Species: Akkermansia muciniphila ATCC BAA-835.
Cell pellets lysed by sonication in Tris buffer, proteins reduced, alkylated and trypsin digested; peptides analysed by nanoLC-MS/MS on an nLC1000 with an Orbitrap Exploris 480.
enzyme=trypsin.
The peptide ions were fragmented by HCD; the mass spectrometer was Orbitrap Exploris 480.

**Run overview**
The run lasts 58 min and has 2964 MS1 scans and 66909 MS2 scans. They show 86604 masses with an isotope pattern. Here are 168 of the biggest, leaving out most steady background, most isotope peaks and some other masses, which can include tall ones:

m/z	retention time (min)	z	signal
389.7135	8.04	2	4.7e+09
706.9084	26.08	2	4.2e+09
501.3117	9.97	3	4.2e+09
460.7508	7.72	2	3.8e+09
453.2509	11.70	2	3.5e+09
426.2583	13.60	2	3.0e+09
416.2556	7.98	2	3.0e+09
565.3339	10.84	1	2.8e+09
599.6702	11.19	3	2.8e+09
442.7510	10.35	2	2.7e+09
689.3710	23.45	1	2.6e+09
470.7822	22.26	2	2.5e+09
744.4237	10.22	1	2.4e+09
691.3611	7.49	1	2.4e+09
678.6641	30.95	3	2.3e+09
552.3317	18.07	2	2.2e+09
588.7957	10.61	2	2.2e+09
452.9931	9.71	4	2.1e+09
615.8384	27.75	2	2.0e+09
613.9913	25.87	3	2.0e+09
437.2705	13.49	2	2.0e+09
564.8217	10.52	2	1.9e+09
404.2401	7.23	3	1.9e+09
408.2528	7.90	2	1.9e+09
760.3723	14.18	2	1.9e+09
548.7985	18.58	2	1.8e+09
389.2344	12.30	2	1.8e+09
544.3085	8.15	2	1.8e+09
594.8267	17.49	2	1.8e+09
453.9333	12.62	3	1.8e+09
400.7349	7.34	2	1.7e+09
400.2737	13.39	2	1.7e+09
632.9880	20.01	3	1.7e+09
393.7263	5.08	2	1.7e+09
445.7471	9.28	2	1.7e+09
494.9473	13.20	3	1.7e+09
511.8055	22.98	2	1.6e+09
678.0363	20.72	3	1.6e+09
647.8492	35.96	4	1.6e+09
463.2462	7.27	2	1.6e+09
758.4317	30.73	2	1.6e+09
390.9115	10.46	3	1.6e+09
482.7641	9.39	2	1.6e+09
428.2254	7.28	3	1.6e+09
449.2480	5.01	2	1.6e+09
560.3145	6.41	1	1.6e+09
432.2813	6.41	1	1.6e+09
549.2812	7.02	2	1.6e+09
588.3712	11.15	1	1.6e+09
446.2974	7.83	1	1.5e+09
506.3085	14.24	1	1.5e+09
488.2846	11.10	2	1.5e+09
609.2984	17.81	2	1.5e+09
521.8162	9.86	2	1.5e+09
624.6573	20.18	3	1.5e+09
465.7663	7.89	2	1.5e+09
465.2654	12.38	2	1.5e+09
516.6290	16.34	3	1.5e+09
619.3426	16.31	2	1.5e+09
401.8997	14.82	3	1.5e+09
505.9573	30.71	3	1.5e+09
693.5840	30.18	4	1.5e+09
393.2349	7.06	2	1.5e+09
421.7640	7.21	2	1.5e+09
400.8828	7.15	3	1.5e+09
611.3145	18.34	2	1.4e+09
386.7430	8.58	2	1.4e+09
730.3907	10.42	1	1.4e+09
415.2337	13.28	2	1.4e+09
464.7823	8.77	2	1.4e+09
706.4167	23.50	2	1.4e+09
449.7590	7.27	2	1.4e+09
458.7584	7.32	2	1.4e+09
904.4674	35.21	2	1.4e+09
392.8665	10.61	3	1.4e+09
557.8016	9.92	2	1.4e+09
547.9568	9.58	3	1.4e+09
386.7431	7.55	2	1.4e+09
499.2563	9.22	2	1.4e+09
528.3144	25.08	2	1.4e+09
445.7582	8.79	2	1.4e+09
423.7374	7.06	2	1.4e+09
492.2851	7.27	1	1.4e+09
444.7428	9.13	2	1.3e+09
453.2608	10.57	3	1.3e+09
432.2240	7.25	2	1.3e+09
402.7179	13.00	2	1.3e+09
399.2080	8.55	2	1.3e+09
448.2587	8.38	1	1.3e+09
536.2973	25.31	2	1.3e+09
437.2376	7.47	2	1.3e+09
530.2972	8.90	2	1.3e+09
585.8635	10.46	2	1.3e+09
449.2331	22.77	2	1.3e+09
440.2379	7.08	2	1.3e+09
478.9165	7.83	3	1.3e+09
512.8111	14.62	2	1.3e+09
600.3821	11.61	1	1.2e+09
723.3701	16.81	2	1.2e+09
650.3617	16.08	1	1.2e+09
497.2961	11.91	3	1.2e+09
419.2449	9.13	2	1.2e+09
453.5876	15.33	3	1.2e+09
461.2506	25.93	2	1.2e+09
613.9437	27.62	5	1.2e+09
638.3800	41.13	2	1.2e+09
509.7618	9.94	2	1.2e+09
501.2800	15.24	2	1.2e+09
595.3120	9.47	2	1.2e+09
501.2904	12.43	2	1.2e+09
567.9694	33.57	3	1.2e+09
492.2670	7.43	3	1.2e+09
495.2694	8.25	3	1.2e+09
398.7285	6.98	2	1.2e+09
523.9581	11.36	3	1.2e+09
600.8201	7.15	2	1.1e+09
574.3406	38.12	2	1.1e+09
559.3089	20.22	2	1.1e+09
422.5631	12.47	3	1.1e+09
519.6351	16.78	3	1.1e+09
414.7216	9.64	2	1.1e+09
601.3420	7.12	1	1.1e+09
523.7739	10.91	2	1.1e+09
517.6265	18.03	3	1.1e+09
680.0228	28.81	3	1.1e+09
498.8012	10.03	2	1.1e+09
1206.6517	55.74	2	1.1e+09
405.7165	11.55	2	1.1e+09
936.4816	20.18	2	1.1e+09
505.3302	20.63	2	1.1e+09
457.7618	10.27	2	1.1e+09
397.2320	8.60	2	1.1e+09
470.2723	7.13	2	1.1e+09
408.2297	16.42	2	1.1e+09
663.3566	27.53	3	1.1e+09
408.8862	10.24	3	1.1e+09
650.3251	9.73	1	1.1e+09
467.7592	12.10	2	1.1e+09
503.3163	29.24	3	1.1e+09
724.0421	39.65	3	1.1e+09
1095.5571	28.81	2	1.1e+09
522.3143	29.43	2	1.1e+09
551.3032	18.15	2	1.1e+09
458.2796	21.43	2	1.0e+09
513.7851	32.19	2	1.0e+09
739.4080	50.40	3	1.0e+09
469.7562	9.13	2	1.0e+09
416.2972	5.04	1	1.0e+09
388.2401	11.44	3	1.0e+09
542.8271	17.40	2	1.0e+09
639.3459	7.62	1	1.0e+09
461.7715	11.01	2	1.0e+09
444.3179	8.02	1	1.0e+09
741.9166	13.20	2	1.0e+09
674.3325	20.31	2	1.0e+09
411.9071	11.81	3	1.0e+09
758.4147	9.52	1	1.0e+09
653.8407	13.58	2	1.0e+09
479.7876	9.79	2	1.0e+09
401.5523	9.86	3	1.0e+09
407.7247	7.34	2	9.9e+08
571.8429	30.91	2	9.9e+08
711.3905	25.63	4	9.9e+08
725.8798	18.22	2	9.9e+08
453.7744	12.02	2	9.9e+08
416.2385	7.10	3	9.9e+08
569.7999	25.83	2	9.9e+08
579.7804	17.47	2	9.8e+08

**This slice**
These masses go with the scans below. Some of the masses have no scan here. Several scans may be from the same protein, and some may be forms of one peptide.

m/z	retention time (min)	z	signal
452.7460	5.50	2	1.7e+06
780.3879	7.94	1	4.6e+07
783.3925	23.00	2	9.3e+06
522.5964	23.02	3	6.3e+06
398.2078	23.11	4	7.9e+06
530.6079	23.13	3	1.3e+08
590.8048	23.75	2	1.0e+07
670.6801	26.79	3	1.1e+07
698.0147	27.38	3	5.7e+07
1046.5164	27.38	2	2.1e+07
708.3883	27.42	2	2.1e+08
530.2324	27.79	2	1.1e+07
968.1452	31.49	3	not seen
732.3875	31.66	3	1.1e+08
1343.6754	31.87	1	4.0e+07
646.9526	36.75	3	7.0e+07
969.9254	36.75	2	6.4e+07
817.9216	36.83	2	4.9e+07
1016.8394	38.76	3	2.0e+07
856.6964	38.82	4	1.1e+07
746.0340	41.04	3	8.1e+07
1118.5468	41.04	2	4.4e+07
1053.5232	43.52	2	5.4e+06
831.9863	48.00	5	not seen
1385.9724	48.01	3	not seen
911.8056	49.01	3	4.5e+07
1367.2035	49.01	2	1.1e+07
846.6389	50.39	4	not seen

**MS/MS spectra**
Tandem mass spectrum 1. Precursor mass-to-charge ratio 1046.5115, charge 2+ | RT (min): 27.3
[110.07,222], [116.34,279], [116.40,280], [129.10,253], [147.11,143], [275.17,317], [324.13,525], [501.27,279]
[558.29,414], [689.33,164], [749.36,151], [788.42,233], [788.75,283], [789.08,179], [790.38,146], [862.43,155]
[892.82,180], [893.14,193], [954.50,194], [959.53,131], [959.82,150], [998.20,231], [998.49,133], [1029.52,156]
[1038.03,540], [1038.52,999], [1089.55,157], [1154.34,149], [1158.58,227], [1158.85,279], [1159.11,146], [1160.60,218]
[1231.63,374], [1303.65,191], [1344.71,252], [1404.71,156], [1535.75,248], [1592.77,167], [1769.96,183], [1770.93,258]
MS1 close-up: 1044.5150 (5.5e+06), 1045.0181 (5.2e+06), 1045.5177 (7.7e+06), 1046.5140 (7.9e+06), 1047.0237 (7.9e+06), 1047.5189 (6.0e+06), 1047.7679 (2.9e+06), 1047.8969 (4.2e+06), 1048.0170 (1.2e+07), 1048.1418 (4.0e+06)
What each peak is: y6 = 558.29; y3 = 275.17; y5 = 501.27; y1-18 = 129.10; y7 = 689.33; y8 = 790.38; y1 = 147.11
Proposed sequence: SSSLNEARVNLMTMGPEGAK (good)

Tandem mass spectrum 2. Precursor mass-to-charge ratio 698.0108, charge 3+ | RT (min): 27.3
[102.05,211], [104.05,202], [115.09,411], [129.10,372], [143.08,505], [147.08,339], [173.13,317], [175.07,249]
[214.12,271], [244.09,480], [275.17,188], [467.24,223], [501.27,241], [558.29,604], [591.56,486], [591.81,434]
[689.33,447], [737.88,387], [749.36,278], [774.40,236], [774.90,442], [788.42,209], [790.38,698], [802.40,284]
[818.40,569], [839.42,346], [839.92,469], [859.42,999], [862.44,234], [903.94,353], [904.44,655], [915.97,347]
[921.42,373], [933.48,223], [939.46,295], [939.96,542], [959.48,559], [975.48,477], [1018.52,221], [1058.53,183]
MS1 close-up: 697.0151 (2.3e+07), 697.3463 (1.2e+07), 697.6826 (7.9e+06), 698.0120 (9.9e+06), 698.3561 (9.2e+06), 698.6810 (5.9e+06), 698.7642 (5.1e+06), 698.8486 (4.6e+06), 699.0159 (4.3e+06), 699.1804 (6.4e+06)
The same neutral mass as scan 1, at another charge and at about the same time. The peaks in common include that scan's y3, y5, y6, y7 and y8.
What each peak is: y16^2+ = 859.42; y8 = 790.38; y6 = 558.29; y18^2+ = 959.48; b3-18 = 244.09; y7 = 689.33; y14^2+ = 737.88; y9 = 921.42; y1-18 = 129.10; y17^2+ = 915.97; a2 = 147.08; y15^2+ = 802.40; internal VN = 214.12; b2 = 175.07; y5 = 501.27; immonium E = 102.05; immonium M = 104.05; y3 = 275.17; b10 = 1058.53
Proposed sequence: SSSLNEARVNLMTMGPEGAK (firm)

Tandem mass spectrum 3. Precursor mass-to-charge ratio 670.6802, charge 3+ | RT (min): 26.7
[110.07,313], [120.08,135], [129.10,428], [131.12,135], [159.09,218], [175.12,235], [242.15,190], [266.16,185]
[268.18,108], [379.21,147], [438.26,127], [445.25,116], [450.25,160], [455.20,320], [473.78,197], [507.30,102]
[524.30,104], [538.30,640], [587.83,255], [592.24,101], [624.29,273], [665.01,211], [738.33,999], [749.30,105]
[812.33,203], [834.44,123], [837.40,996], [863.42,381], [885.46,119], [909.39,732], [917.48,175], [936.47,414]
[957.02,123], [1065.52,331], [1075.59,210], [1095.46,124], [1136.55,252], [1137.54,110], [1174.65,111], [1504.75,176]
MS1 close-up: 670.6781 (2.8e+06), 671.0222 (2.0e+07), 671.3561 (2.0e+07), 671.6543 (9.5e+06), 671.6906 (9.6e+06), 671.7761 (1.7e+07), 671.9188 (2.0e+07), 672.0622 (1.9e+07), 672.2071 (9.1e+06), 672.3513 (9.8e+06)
What each peak is: y14^2+ = 863.42; y1 = 175.12; p-17^3+ = 665.01; immonium F = 120.08; b2-17 = 268.18
Proposed sequence: KRPAPSPEEFFERYTR (tentative)

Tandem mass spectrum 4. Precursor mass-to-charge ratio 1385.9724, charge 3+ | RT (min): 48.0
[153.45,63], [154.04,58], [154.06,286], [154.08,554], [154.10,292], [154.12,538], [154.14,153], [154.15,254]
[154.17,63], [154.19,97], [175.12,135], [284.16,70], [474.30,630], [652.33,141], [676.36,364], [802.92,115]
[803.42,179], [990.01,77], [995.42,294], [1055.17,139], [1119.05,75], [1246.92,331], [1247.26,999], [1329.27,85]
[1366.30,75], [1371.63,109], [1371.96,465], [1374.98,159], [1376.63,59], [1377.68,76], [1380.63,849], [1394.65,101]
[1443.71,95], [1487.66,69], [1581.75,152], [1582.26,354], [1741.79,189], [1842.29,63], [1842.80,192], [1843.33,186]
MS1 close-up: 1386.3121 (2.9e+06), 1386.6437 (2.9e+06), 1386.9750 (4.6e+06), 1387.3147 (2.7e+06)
What each peak is: y4 = 474.30; y6 = 676.36; b9 = 995.42; y13^2+ iso1 = 803.42; y1 = 175.12; y13^2+ = 802.92
Proposed sequence: TAMDTMTKDFESMQFRSGNPFEWMLVQRDSDLVSR (tentative)

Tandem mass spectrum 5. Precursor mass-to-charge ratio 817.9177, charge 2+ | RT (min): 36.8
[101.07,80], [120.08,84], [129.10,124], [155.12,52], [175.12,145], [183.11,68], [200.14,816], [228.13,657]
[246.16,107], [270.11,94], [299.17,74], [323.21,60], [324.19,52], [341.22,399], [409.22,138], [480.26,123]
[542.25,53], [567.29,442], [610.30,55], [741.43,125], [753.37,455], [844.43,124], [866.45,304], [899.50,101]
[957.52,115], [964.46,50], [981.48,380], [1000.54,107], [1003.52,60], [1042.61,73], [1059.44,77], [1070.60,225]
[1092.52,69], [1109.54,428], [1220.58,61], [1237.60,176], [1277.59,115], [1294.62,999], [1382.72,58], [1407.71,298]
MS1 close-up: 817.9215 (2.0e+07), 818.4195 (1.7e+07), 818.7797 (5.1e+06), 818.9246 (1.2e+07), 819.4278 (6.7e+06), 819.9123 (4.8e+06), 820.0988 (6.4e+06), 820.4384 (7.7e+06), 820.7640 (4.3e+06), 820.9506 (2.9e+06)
What each peak is: y11 = 1294.62; a2 = 200.14; b2 = 228.13; y6 = 753.37; y5 = 567.29; y9 = 1109.54; b3 = 341.22; y8 = 981.48; y7 = 866.45; y12 = 1407.71; y10 = 1237.60; y1 = 175.12; y3 = 409.22; y4 = 480.26; y11-17 = 1277.59; y2 = 246.16; immonium Q = 101.07; internal LGQ = 299.17; y9-17 = 1092.52; b3-18 = 323.21; y10-18^2+ = 610.30; b3-17 = 324.19; y8-17 = 964.46
Proposed sequence: NLLGQQDLWSAYAR (firm)
Probable second peptide in the scan: RVQFTPDLLPGDITGTPVLQER (3+, m/z 818.11): y6 = 741.43; b7 = 844.43; y8 = 899.50; b8 = 957.52; y9 = 1000.54; b9 = 1070.60; y13 = 1382.72

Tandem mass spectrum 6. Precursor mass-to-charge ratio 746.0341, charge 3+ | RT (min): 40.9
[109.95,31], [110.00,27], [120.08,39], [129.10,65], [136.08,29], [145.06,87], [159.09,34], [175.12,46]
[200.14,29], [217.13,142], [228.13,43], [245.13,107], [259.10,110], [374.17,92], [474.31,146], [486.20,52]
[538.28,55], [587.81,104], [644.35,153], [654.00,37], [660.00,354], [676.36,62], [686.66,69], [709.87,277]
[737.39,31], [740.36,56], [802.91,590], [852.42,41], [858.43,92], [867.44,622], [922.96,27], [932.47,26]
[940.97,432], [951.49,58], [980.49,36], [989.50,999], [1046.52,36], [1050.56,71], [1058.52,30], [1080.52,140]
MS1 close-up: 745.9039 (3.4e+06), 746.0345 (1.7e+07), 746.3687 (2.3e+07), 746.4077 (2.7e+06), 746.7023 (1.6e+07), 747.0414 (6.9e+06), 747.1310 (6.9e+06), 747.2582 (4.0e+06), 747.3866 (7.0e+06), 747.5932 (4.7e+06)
What each peak is: y16^2+ = 989.50; y14^2+ = 867.44; y13^2+ = 802.91; y15^2+ = 940.97; y16^3+ = 660.00; y12^2+ = 709.87; y11^2+ = 644.35; y4 = 474.31; b3 = 259.10; y2-17 = 245.13; y10^2+ = 587.81; internal PFE = 374.17; y14-18^2+ = 858.43; b2 = 145.06; y6 = 676.36; p-17^3+ = 740.36; y9^2+ = 538.28; b5-17 = 486.20; y1 = 175.12; immonium F = 120.08; y16-18^2+ = 980.49; y17^2+ = 1046.52; immonium W = 159.09; y9-17 = 1058.52
Proposed sequence: SGNPFEWMLVQRDSDLVSR (firm)
Probable second peptide in the scan: NLNVVVDFVSASAR (2+, m/z 745.90): b2 = 228.13; y7 = 737.39; y8 = 852.42; y9 = 951.49; y10 = 1050.56

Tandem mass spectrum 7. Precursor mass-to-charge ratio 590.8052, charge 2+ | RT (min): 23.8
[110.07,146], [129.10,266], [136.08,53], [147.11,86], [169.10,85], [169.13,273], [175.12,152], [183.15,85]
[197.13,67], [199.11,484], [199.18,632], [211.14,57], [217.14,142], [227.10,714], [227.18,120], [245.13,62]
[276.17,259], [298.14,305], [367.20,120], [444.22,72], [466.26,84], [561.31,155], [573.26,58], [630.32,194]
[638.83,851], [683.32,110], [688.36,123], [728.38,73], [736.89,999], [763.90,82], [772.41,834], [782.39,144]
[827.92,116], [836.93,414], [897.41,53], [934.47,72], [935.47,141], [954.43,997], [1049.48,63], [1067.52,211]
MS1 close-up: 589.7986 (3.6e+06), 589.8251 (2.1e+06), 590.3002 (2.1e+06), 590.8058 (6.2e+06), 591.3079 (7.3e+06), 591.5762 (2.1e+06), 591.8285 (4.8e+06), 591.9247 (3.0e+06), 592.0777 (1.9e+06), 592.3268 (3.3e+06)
What each peak is: y9 = 954.43; a2 = 199.18; y1-18 = 129.10; y10 = 1067.52; y7 = 782.39; b2 = 227.18; y3 = 367.20; y6 = 683.32; y1 = 147.11; y4 = 466.26; y8 = 897.41; immonium Y = 136.08
Proposed sequence: IIGDVNCVGYK (firm)

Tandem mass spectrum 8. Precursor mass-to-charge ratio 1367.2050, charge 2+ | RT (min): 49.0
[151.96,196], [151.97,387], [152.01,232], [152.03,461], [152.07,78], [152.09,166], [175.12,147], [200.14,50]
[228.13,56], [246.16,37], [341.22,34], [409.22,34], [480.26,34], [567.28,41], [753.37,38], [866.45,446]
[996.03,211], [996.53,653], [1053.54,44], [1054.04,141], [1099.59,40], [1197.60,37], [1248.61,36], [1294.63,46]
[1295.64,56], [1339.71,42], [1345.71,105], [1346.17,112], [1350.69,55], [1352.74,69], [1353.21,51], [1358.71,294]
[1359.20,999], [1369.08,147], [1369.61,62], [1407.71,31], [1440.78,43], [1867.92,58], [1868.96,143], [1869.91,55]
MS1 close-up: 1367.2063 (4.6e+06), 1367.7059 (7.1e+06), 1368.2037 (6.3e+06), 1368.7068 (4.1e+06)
Against scan 5, the neutral mass is about 1098.57 Da heavier. Recurring here: that scan's y2, y3, y4, y5, y6, y7, y11 and y12.
What each peak is: y7 = 866.45; y17^2+ = 996.03; y1 = 175.12; y11 iso1 = 1295.64; b2 = 228.13; a2 = 200.14; y11 = 1294.63; y18^2+ = 1053.54; y5 = 567.28; b10 = 1099.59; y6 = 753.37; y2 = 246.16; y3 = 409.22; y4 = 480.26; b3 = 341.22; y12 = 1407.71
Proposed sequence: NLISAEDTVRNLLGQQDLWSAYAR (firm)

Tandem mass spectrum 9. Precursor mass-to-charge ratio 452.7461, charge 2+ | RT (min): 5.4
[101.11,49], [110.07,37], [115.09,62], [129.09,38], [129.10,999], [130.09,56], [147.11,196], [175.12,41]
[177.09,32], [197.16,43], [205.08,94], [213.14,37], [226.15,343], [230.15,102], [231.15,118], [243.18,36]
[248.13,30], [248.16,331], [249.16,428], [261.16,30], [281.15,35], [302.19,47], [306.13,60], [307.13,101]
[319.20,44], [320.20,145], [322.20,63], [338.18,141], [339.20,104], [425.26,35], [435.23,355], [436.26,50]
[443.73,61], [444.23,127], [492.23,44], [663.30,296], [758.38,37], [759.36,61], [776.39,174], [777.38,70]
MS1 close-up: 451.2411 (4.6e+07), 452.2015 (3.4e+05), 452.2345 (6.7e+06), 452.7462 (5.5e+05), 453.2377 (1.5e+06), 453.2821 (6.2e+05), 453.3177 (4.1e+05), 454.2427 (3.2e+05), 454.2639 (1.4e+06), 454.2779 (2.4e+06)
What each peak is: y1-18 = 129.10; y7 = 663.30; y1 = 147.11; y8 = 776.39; p-17^2+ = 444.23; y8-17 = 759.36; y1-17 = 130.09; a1 = 101.11; b8 = 758.38; y2 = 261.16
Proposed sequence: KIGNSGSNK (good)

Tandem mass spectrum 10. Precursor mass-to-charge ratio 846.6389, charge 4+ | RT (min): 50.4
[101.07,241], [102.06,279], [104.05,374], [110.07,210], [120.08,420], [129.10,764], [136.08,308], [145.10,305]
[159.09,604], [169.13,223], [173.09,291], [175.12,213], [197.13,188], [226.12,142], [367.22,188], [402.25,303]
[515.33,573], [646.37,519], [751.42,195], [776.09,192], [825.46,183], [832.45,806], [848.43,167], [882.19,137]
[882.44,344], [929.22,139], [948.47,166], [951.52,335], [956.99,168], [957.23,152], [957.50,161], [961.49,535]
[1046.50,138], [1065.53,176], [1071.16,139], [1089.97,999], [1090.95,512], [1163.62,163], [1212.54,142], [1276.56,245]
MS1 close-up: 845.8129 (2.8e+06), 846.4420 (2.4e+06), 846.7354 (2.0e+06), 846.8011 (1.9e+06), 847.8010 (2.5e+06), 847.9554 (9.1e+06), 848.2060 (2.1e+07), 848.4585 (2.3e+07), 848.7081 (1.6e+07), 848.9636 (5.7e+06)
What each peak is: b19^2+ = 1089.97; y6 = 832.45; immonium W = 159.09; y4 = 515.33; y7 = 961.49; y5 = 646.37; immonium F = 120.08; immonium M = 104.05; a2 = 145.10; y3 = 402.25; b2 = 173.09; immonium E = 102.06; b22^2+ = 1276.56; immonium Q = 101.07; y1 = 175.12; y26^3+ = 1071.16
Proposed sequence: TAMDTMTKDFESMQFRSGNPFEWMLVQR (good)

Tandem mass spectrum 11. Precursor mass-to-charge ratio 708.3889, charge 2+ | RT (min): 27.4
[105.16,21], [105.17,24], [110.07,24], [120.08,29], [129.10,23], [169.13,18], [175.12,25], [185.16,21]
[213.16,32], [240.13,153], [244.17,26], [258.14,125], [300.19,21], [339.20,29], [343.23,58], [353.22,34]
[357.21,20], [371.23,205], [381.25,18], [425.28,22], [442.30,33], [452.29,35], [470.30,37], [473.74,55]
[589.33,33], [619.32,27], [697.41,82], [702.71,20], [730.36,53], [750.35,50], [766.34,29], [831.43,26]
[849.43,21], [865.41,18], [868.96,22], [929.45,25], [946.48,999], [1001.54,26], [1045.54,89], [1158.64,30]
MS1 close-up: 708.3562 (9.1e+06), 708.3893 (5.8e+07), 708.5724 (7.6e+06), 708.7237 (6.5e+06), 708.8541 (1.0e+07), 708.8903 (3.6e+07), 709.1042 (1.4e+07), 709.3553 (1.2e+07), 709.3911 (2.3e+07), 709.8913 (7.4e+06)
What each peak is: y9 = 946.48; b4 = 371.23; b3-18 = 240.13; b3 = 258.14; y10 = 1045.54; a4 = 343.23; y9^2+ = 473.74; y7 = 750.35; b5 = 470.30; b5-18 = 452.29; b4-18 = 353.22; a5 = 442.30; internal VL = 213.16; y11 = 1158.64; y6 = 619.32; y9-17 = 929.45; y1 = 175.12; y8 = 849.43; internal VL-28 = 185.16; internal SVL = 300.19
Proposed sequence: ASVLVPVMTTGANR (firm)

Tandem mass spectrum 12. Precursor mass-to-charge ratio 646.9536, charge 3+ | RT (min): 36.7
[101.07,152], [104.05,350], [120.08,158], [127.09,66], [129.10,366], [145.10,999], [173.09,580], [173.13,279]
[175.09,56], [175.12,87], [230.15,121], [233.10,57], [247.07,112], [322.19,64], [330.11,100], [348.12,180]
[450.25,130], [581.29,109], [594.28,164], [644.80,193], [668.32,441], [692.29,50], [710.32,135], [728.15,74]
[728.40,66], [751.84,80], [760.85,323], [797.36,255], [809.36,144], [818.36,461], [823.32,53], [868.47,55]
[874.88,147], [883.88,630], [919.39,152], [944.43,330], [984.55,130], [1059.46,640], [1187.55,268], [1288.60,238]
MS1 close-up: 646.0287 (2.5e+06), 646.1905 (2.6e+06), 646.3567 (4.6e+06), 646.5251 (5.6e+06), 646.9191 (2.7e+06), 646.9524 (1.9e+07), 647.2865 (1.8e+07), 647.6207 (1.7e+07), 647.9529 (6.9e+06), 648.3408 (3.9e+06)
What each peak is: a2 = 145.10; y8 = 1059.46; y14^2+ = 883.88; b2 = 173.09; y13^2+ = 818.36; y5 = 668.32; immonium M = 104.05; y7 = 944.43; y12^2+ = 760.85; y9 = 1187.55; y6 = 797.36; y10 = 1288.60; y10^2+ = 644.80; internal MDT = 348.12; y9^2+ = 594.28; immonium F = 120.08; immonium Q = 101.07; y15^2+ = 919.39; y14-18^2+ = 874.88; y13-18^2+ = 809.36; y11^2+ = 710.32; y3 = 450.25; internal TK = 230.15; internal MD = 247.07; y4 = 581.29; internal MDT-18 = 330.11; y1 = 175.12; y12-18^2+ = 751.84; y2 = 322.19; internal TM = 233.10
Proposed sequence: TAMDTMTKDFESMQFR (firm)

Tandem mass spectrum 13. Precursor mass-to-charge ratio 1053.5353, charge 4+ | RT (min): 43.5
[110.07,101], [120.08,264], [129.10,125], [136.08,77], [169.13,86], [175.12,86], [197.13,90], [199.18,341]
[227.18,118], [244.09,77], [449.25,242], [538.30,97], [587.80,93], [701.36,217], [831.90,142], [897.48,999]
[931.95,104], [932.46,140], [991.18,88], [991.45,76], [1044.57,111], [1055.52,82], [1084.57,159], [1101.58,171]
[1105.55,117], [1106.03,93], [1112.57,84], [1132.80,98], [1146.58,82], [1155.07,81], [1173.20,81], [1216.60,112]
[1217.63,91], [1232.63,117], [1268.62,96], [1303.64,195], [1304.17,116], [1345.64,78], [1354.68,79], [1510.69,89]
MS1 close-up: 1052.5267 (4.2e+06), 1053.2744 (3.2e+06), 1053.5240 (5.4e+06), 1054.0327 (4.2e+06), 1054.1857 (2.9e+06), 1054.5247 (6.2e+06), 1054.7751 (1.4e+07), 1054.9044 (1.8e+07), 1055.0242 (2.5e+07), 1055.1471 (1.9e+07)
What each peak is: y7 = 897.48; a2 = 199.18; immonium F = 120.08; y7^2+ = 449.25; y5 = 701.36; y11 = 1303.64; y9 = 1101.58; b2 = 227.18; y10 = 1216.60; y8 = 1044.57; y4 = 538.30; internal PV = 197.13; internal PV-28 = 169.13; y1 = 175.12; internal DQ = 244.09; immonium Y = 136.08
Proposed sequence: IIGDVNCVGYKLLYRDQILDQDATAESDGFPVYSLYR via the M+1 peak (tentative); or IIGDVN(+0.98)CVGYKLLYRDQILDQDATAESDGFPVYSLYR (speculative); or IIGDVNCVGYKLLYRDQILDQ(+0.98)DATAESDGFPVYSLYR (speculative); or IIGDVNCVGYKLLYRDQ(+0.98)ILDQDATAESDGFPVYSLYR (speculative)

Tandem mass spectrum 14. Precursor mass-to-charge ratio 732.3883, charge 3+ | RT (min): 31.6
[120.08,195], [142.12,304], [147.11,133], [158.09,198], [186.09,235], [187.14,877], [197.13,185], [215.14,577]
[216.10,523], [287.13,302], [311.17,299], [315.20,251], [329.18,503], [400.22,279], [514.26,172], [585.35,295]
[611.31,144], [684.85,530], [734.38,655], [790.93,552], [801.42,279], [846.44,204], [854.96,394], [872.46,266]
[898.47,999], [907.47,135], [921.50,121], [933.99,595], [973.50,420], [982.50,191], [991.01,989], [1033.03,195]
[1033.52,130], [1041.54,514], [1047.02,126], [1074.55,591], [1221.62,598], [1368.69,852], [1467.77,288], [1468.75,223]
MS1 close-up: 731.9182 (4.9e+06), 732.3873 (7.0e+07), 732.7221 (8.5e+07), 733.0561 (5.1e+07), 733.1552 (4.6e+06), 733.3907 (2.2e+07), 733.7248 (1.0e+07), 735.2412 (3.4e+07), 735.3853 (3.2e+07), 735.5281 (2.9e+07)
What each peak is: y16^2+ = 898.47; y18^2+ = 991.01; a2 = 187.14; y12 = 1368.69; y13^2+ = 734.38; y11 = 1221.62; y17^2+ = 933.99; y10 = 1074.55; b2 = 215.14; y14^2+ = 790.93; y12^2+ = 684.85; internal TN = 216.10; y19^2+ = 1041.54; b3 = 329.18; y9 = 973.50; y15^2+ = 854.96; internal TNA = 287.13; b3-18 = 311.17; y5 = 585.35; y13 = 1467.77; y7 = 801.42; b4 = 400.22; y8 = 872.46; y3 = 315.20; internal NA = 186.09; y15-17^2+ = 846.44; internal NA-28 = 158.09; immonium F = 120.08; y18-17^2+ = 982.50; b2-18 = 197.13; y11^2+ = 611.31; y1 = 147.11
Proposed sequence: ITNASQLVFFTTATDRNPAK (firm)

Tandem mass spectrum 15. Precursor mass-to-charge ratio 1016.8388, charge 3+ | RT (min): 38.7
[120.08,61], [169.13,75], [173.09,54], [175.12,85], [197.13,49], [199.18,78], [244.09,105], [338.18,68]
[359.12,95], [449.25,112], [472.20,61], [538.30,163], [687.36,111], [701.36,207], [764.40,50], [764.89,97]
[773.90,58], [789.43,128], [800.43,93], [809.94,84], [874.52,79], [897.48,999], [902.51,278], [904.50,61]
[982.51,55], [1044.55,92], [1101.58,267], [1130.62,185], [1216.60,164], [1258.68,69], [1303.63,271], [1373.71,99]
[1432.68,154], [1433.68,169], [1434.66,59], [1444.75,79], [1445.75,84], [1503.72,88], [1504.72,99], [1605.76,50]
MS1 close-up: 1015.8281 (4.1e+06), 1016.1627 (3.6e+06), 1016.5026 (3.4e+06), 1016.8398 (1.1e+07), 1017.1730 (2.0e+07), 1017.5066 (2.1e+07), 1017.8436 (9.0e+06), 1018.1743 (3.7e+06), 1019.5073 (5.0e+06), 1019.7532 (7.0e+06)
What each peak is: y7 = 897.48; b7 = 902.51; y11 = 1303.63; y9 = 1101.58; y5 = 701.36; b9 = 1130.62; y12 iso1 = 1433.68; y10 = 1216.60; y4 = 538.30; y12 = 1432.68; b6 = 789.43; y7^2+ = 449.25; b11^2+ = 687.36; internal DQ = 244.09; b11 = 1373.71; y13 iso1 = 1504.72; internal DQD = 359.12; y6 = 800.43; y8 = 1044.55; y13 = 1503.72; y1 = 175.12; b12 iso1 = 1445.75; a7 = 874.52; b12 = 1444.75; a2 = 199.18; internal PV-28 = 169.13; b10 = 1258.68; y2 = 338.18; internal LDQD = 472.20; immonium F = 120.08; internal AT = 173.09; b13-18^2+ = 764.40; internal PV = 197.13
Proposed sequence: LLYRDQILDQDATAESDGFPVYSLYR (firm)

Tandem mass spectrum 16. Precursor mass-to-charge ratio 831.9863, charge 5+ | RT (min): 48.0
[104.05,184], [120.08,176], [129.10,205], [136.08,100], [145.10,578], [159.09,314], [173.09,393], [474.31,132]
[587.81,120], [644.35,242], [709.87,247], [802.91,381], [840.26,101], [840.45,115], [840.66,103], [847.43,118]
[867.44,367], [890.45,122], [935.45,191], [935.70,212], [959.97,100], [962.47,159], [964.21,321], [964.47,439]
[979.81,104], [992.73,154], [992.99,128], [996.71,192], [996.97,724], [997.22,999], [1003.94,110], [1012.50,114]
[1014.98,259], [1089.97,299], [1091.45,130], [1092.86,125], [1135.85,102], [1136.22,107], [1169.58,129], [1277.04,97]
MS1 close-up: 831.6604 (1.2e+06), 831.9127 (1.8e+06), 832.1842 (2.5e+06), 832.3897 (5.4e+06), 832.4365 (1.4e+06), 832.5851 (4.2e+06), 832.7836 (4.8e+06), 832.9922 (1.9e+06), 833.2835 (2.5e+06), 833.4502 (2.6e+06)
Relative to scan 6, the neutral mass is about 1919.81 Da heavier. Recurring here: that scan's y4, y10^2+, y11^2+, y12^2+, y13^2+ and y14^2+.
What each peak is: a2 = 145.10; b2 = 173.09; y13^2+ = 802.91; y14^2+ = 867.44; immonium W = 159.09; b19^2+ = 1089.97; y12^2+ = 709.87; y11^2+ = 644.35; immonium M = 104.05; immonium F = 120.08; y24^3+ = 962.47; y4 = 474.31; y10^2+ = 587.81
Proposed sequence: TAMDTMTKDFESMQFRSGNPFEWMLVQRDSDLVSR (good)

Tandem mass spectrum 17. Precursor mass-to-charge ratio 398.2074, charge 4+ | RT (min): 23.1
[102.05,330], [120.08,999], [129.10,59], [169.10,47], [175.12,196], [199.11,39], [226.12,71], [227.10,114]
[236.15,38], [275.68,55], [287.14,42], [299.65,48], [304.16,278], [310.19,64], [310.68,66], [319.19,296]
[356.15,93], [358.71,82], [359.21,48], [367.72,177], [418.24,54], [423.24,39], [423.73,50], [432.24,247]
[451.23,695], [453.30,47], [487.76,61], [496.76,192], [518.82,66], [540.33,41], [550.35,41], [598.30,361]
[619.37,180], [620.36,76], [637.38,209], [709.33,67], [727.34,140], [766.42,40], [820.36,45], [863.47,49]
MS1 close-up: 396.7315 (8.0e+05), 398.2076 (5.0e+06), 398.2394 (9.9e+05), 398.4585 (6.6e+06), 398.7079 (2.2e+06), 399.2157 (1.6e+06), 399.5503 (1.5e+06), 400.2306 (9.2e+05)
What each peak is: immonium F = 120.08; y3 = 451.23; y4 = 598.30; immonium E = 102.05; b6^2+ = 319.19; y2 = 304.16; b8^2+ = 432.24; b6 = 637.38; y1 = 175.12; b9^2+ = 496.76; b6-18 = 619.37; b7^2+ = 367.72; y5 = 727.34; internal PE = 227.10; internal PEE = 356.15; b7-18^2+ = 358.71; y3^2+ = 226.12; y5-18 = 709.33; b6-17^2+ = 310.68; b6-18^2+ = 310.19; b9-18^2+ = 487.76; b5^2+ = 275.68; b8-17^2+ = 423.73; b8 = 863.47; y4^2+ = 299.65; b7-17^2+ = 359.21; internal PA = 169.10; y2-17 = 287.14; b5 = 550.35; internal PE-28 = 199.11; b8-18^2+ = 423.24
Proposed sequence: KRPAPSPEEFFER (firm)

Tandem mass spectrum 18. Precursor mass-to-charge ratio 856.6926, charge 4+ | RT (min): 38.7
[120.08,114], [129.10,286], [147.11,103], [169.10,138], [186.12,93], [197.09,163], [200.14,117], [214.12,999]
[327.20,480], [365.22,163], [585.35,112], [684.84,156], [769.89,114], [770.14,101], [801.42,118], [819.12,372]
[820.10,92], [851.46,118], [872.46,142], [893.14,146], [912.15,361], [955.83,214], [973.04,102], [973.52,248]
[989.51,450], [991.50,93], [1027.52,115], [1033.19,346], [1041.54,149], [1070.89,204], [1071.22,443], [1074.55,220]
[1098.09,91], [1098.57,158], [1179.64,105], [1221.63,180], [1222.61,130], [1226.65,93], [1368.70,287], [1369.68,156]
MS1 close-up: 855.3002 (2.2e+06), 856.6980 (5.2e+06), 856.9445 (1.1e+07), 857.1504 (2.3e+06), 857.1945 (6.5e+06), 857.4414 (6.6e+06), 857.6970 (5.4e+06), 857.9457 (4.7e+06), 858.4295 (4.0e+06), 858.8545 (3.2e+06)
Compared with scan 14, the neutral mass is about 1228.60 Da heavier. Shared peaks include scan 14's y7, y8, y9, y10, y11, y12, y12^2+ and y19^2+.
What each peak is: b2 = 214.12; b3 = 327.20; y28^3+ = 989.51; y30^3+ iso1 = 1071.22; y26^3+ = 912.15; y29^3+ = 1033.19; y12 = 1368.70; y1-18 = 129.10; y9 = 973.52; y10 = 1074.55; y27^3+ = 955.83; y30^3+ = 1070.89; y11 = 1221.63; b2-17 = 197.09; y12^2+ = 684.84; y19^2+ = 1041.54; y25^3+ = 893.14; y8 = 872.46; internal PA = 169.10; y7 = 801.42; y2-18 = 200.14; immonium F = 120.08; y5 = 585.35; y1 = 147.11; a2 = 186.12; y20^2+ = 1098.09
Proposed sequence: VNLMTMGPEGAKITNASQLVFFTTATDRNPAK (firm)

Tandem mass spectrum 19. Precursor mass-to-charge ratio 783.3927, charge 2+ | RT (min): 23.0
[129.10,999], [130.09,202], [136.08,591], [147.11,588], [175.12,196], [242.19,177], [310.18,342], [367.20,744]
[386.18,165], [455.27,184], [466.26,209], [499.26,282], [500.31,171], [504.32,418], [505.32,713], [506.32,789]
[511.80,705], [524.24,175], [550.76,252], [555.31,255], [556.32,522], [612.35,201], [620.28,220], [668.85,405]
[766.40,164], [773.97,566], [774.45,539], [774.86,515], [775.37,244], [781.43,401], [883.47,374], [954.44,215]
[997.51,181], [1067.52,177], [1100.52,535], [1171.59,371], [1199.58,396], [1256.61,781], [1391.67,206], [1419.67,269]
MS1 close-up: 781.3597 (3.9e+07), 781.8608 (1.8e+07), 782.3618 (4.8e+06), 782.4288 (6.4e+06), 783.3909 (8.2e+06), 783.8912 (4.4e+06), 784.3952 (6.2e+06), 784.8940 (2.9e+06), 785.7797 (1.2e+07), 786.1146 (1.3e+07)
Against scan 7, this peptide measures about 385.17 Da heavier. Recurring here: scan 7's y1, y3, y4, y9 and y10. Shifted by that mass: that scan's b2 to 612.35 (b5 here).
What each peak is: y1-18 = 129.10; b12 = 1256.61; y3 = 367.20; immonium Y = 136.08; y1 = 147.11; b10 = 1100.52; y12^2+ = 668.85; b11 = 1199.58; b8 = 883.47; a11 = 1171.59; y2 = 310.18; b4 = 499.26; b13 = 1419.67; b10^2+ = 550.76; y9 = 954.44; y4 = 466.26; a13 = 1391.67; y1-17 = 130.09; b5 = 612.35; b9 = 997.51; y10 = 1067.52; b3 = 386.18
Proposed sequence: NDRIIGDVNCVGYK (firm)

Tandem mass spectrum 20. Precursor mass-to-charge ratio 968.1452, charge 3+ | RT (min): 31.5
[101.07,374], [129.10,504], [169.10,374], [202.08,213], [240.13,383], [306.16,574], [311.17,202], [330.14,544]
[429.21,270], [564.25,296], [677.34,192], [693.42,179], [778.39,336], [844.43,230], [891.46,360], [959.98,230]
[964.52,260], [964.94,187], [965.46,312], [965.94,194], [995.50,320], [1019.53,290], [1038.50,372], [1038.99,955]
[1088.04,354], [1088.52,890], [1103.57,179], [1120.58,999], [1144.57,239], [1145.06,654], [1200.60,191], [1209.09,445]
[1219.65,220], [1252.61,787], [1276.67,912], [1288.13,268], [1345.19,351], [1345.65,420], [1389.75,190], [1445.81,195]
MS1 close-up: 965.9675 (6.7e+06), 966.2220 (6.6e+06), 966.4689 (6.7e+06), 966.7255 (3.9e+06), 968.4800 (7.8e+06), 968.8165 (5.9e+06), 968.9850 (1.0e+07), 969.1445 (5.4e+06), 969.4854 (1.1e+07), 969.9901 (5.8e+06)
Against scan 14, the neutral mass is about 707.27 Da heavier. Moved by the same mass, divided by the ion's charge: scan 14's y11^2+ to 964.94 (y17^2+ here), y12^2+ to 1038.50 (y18^2+ here), y13^2+ to 1088.04 (y19^2+ here), y14^2+ to 1144.57 (y20^2+ here).
What each peak is: y2 = 306.16; immonium Q = 101.07; y18^2+ = 1038.50; y19^2+ = 1088.04; y20^2+ = 1144.57; b3-18 = 311.17; y17^2+ = 964.94; b10-18 = 1103.57
Proposed sequence: ITNASQLVFFTTATDRNPAKSSMDMR (tentative)

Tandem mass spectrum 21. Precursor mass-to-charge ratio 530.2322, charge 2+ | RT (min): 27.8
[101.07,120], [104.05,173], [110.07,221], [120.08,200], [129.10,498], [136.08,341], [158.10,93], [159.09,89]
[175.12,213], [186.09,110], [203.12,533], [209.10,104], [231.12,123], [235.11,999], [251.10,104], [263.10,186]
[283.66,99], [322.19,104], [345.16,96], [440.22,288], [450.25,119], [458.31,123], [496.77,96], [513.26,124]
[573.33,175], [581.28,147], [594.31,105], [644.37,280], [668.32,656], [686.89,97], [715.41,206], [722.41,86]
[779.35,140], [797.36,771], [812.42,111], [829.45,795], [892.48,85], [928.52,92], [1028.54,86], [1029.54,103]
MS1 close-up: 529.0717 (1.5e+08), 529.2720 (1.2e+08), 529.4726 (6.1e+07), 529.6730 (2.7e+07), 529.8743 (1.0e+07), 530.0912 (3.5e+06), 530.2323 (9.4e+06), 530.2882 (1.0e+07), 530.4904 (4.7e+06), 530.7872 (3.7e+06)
Relative to scan 12, the neutral mass is about 879.39 Da lighter. Shared peaks include that scan's y1, y3, y4, y5 and y6.
What each peak is: a2 = 235.11; y6 = 797.36; y5 = 668.32; y1 = 175.12; immonium F = 120.08; b2 = 263.10; immonium M = 104.05; y4 = 581.28; y6-18 = 779.35; immonium Q = 101.07; y3 = 450.25
Proposed sequence: DFESMQFR (firm)

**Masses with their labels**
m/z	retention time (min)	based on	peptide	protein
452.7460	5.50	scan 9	KIGNSGSNK	Prepilin-type N-terminal cleavage/methylation domain-containing protein (B2ULF9)
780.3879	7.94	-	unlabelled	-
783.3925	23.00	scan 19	NDRIIGDVNCVGYK	Prepilin-type N-terminal cleavage/methylation domain-containing protein (B2ULF9)
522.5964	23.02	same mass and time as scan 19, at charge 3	NDRIIGDVNCVGYK	Prepilin-type N-terminal cleavage/methylation domain-containing protein (B2ULF9)
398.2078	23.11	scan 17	KRPAPSPEEFFER	Prepilin-type N-terminal cleavage/methylation domain-containing protein (B2ULF9)
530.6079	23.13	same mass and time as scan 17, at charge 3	KRPAPSPEEFFER	Prepilin-type N-terminal cleavage/methylation domain-containing protein (B2ULF9)
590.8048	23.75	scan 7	IIGDVNCVGYK	Prepilin-type N-terminal cleavage/methylation domain-containing protein (B2ULF9)
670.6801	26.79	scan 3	KRPAPSPEEFFERYTR (uncertain)	Prepilin-type N-terminal cleavage/methylation domain-containing protein (B2ULF9), if the peptide is right
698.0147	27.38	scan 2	SSSLNEARVNLMTMGPEGAK	Prepilin-type N-terminal cleavage/methylation domain-containing protein (B2ULF9)
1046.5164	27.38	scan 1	SSSLNEARVNLMTMGPEGAK	Prepilin-type N-terminal cleavage/methylation domain-containing protein (B2ULF9)
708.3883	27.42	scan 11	ASVLVPVMTTGANR	Prepilin-type N-terminal cleavage/methylation domain-containing protein (B2ULF9)
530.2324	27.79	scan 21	DFESMQFR	Prepilin-type N-terminal cleavage/methylation domain-containing protein (B2ULF9)
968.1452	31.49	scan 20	ITNASQLVFFTTATDRNPAKSSMDMR (uncertain)	Prepilin-type N-terminal cleavage/methylation domain-containing protein (B2ULF9), if the peptide is right
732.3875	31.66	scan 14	ITNASQLVFFTTATDRNPAK	Prepilin-type N-terminal cleavage/methylation domain-containing protein (B2ULF9)
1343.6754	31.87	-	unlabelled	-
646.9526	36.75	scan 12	TAMDTMTKDFESMQFR	Prepilin-type N-terminal cleavage/methylation domain-containing protein (B2ULF9)
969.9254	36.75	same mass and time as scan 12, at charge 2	TAMDTMTKDFESMQFR	Prepilin-type N-terminal cleavage/methylation domain-containing protein (B2ULF9)
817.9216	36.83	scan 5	NLLGQQDLWSAYAR	Prepilin-type N-terminal cleavage/methylation domain-containing protein (B2ULF9)
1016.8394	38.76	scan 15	LLYRDQILDQDATAESDGFPVYSLYR	Prepilin-type N-terminal cleavage/methylation domain-containing protein (B2ULF9)
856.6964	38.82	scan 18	VNLMTMGPEGAKITNASQLVFFTTATDRNPAK	Prepilin-type N-terminal cleavage/methylation domain-containing protein (B2ULF9)
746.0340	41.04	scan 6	SGNPFEWMLVQRDSDLVSR	Prepilin-type N-terminal cleavage/methylation domain-containing protein (B2ULF9)
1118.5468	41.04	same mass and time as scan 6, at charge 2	SGNPFEWMLVQRDSDLVSR	Prepilin-type N-terminal cleavage/methylation domain-containing protein (B2ULF9)
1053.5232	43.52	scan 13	IIGDVNCVGYKLLYRDQILDQDATAESDGFPVYSLYR via the M+1 peak (uncertain)	Prepilin-type N-terminal cleavage/methylation domain-containing protein (B2ULF9)
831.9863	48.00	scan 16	TAMDTMTKDFESMQFRSGNPFEWMLVQRDSDLVSR	Prepilin-type N-terminal cleavage/methylation domain-containing protein (B2ULF9)
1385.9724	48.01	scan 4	TAMDTMTKDFESMQFRSGNPFEWMLVQRDSDLVSR (uncertain)	Prepilin-type N-terminal cleavage/methylation domain-containing protein (B2ULF9), if the peptide is right
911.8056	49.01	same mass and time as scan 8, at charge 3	NLISAEDTVRNLLGQQDLWSAYAR	Prepilin-type N-terminal cleavage/methylation domain-containing protein (B2ULF9)
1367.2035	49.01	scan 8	NLISAEDTVRNLLGQQDLWSAYAR	Prepilin-type N-terminal cleavage/methylation domain-containing protein (B2ULF9)
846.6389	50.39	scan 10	TAMDTMTKDFESMQFRSGNPFEWMLVQR	Prepilin-type N-terminal cleavage/methylation domain-containing protein (B2ULF9)

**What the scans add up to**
- Scans 1, 2, 5, 6, 7, 8, 9, 10, 11, 12, 13, 14, 15, 16, 17, 18, 19 and 21: 17 peptides of Prepilin-type N-terminal cleavage/methylation domain-containing protein (Amuc_1525, B2ULF9). These scans cover residues 57-91, 104-143, 150-213, 243-251, 260-273 and 329-341 of its 356 residues. Scans 3, 4 and 20 may belong here too.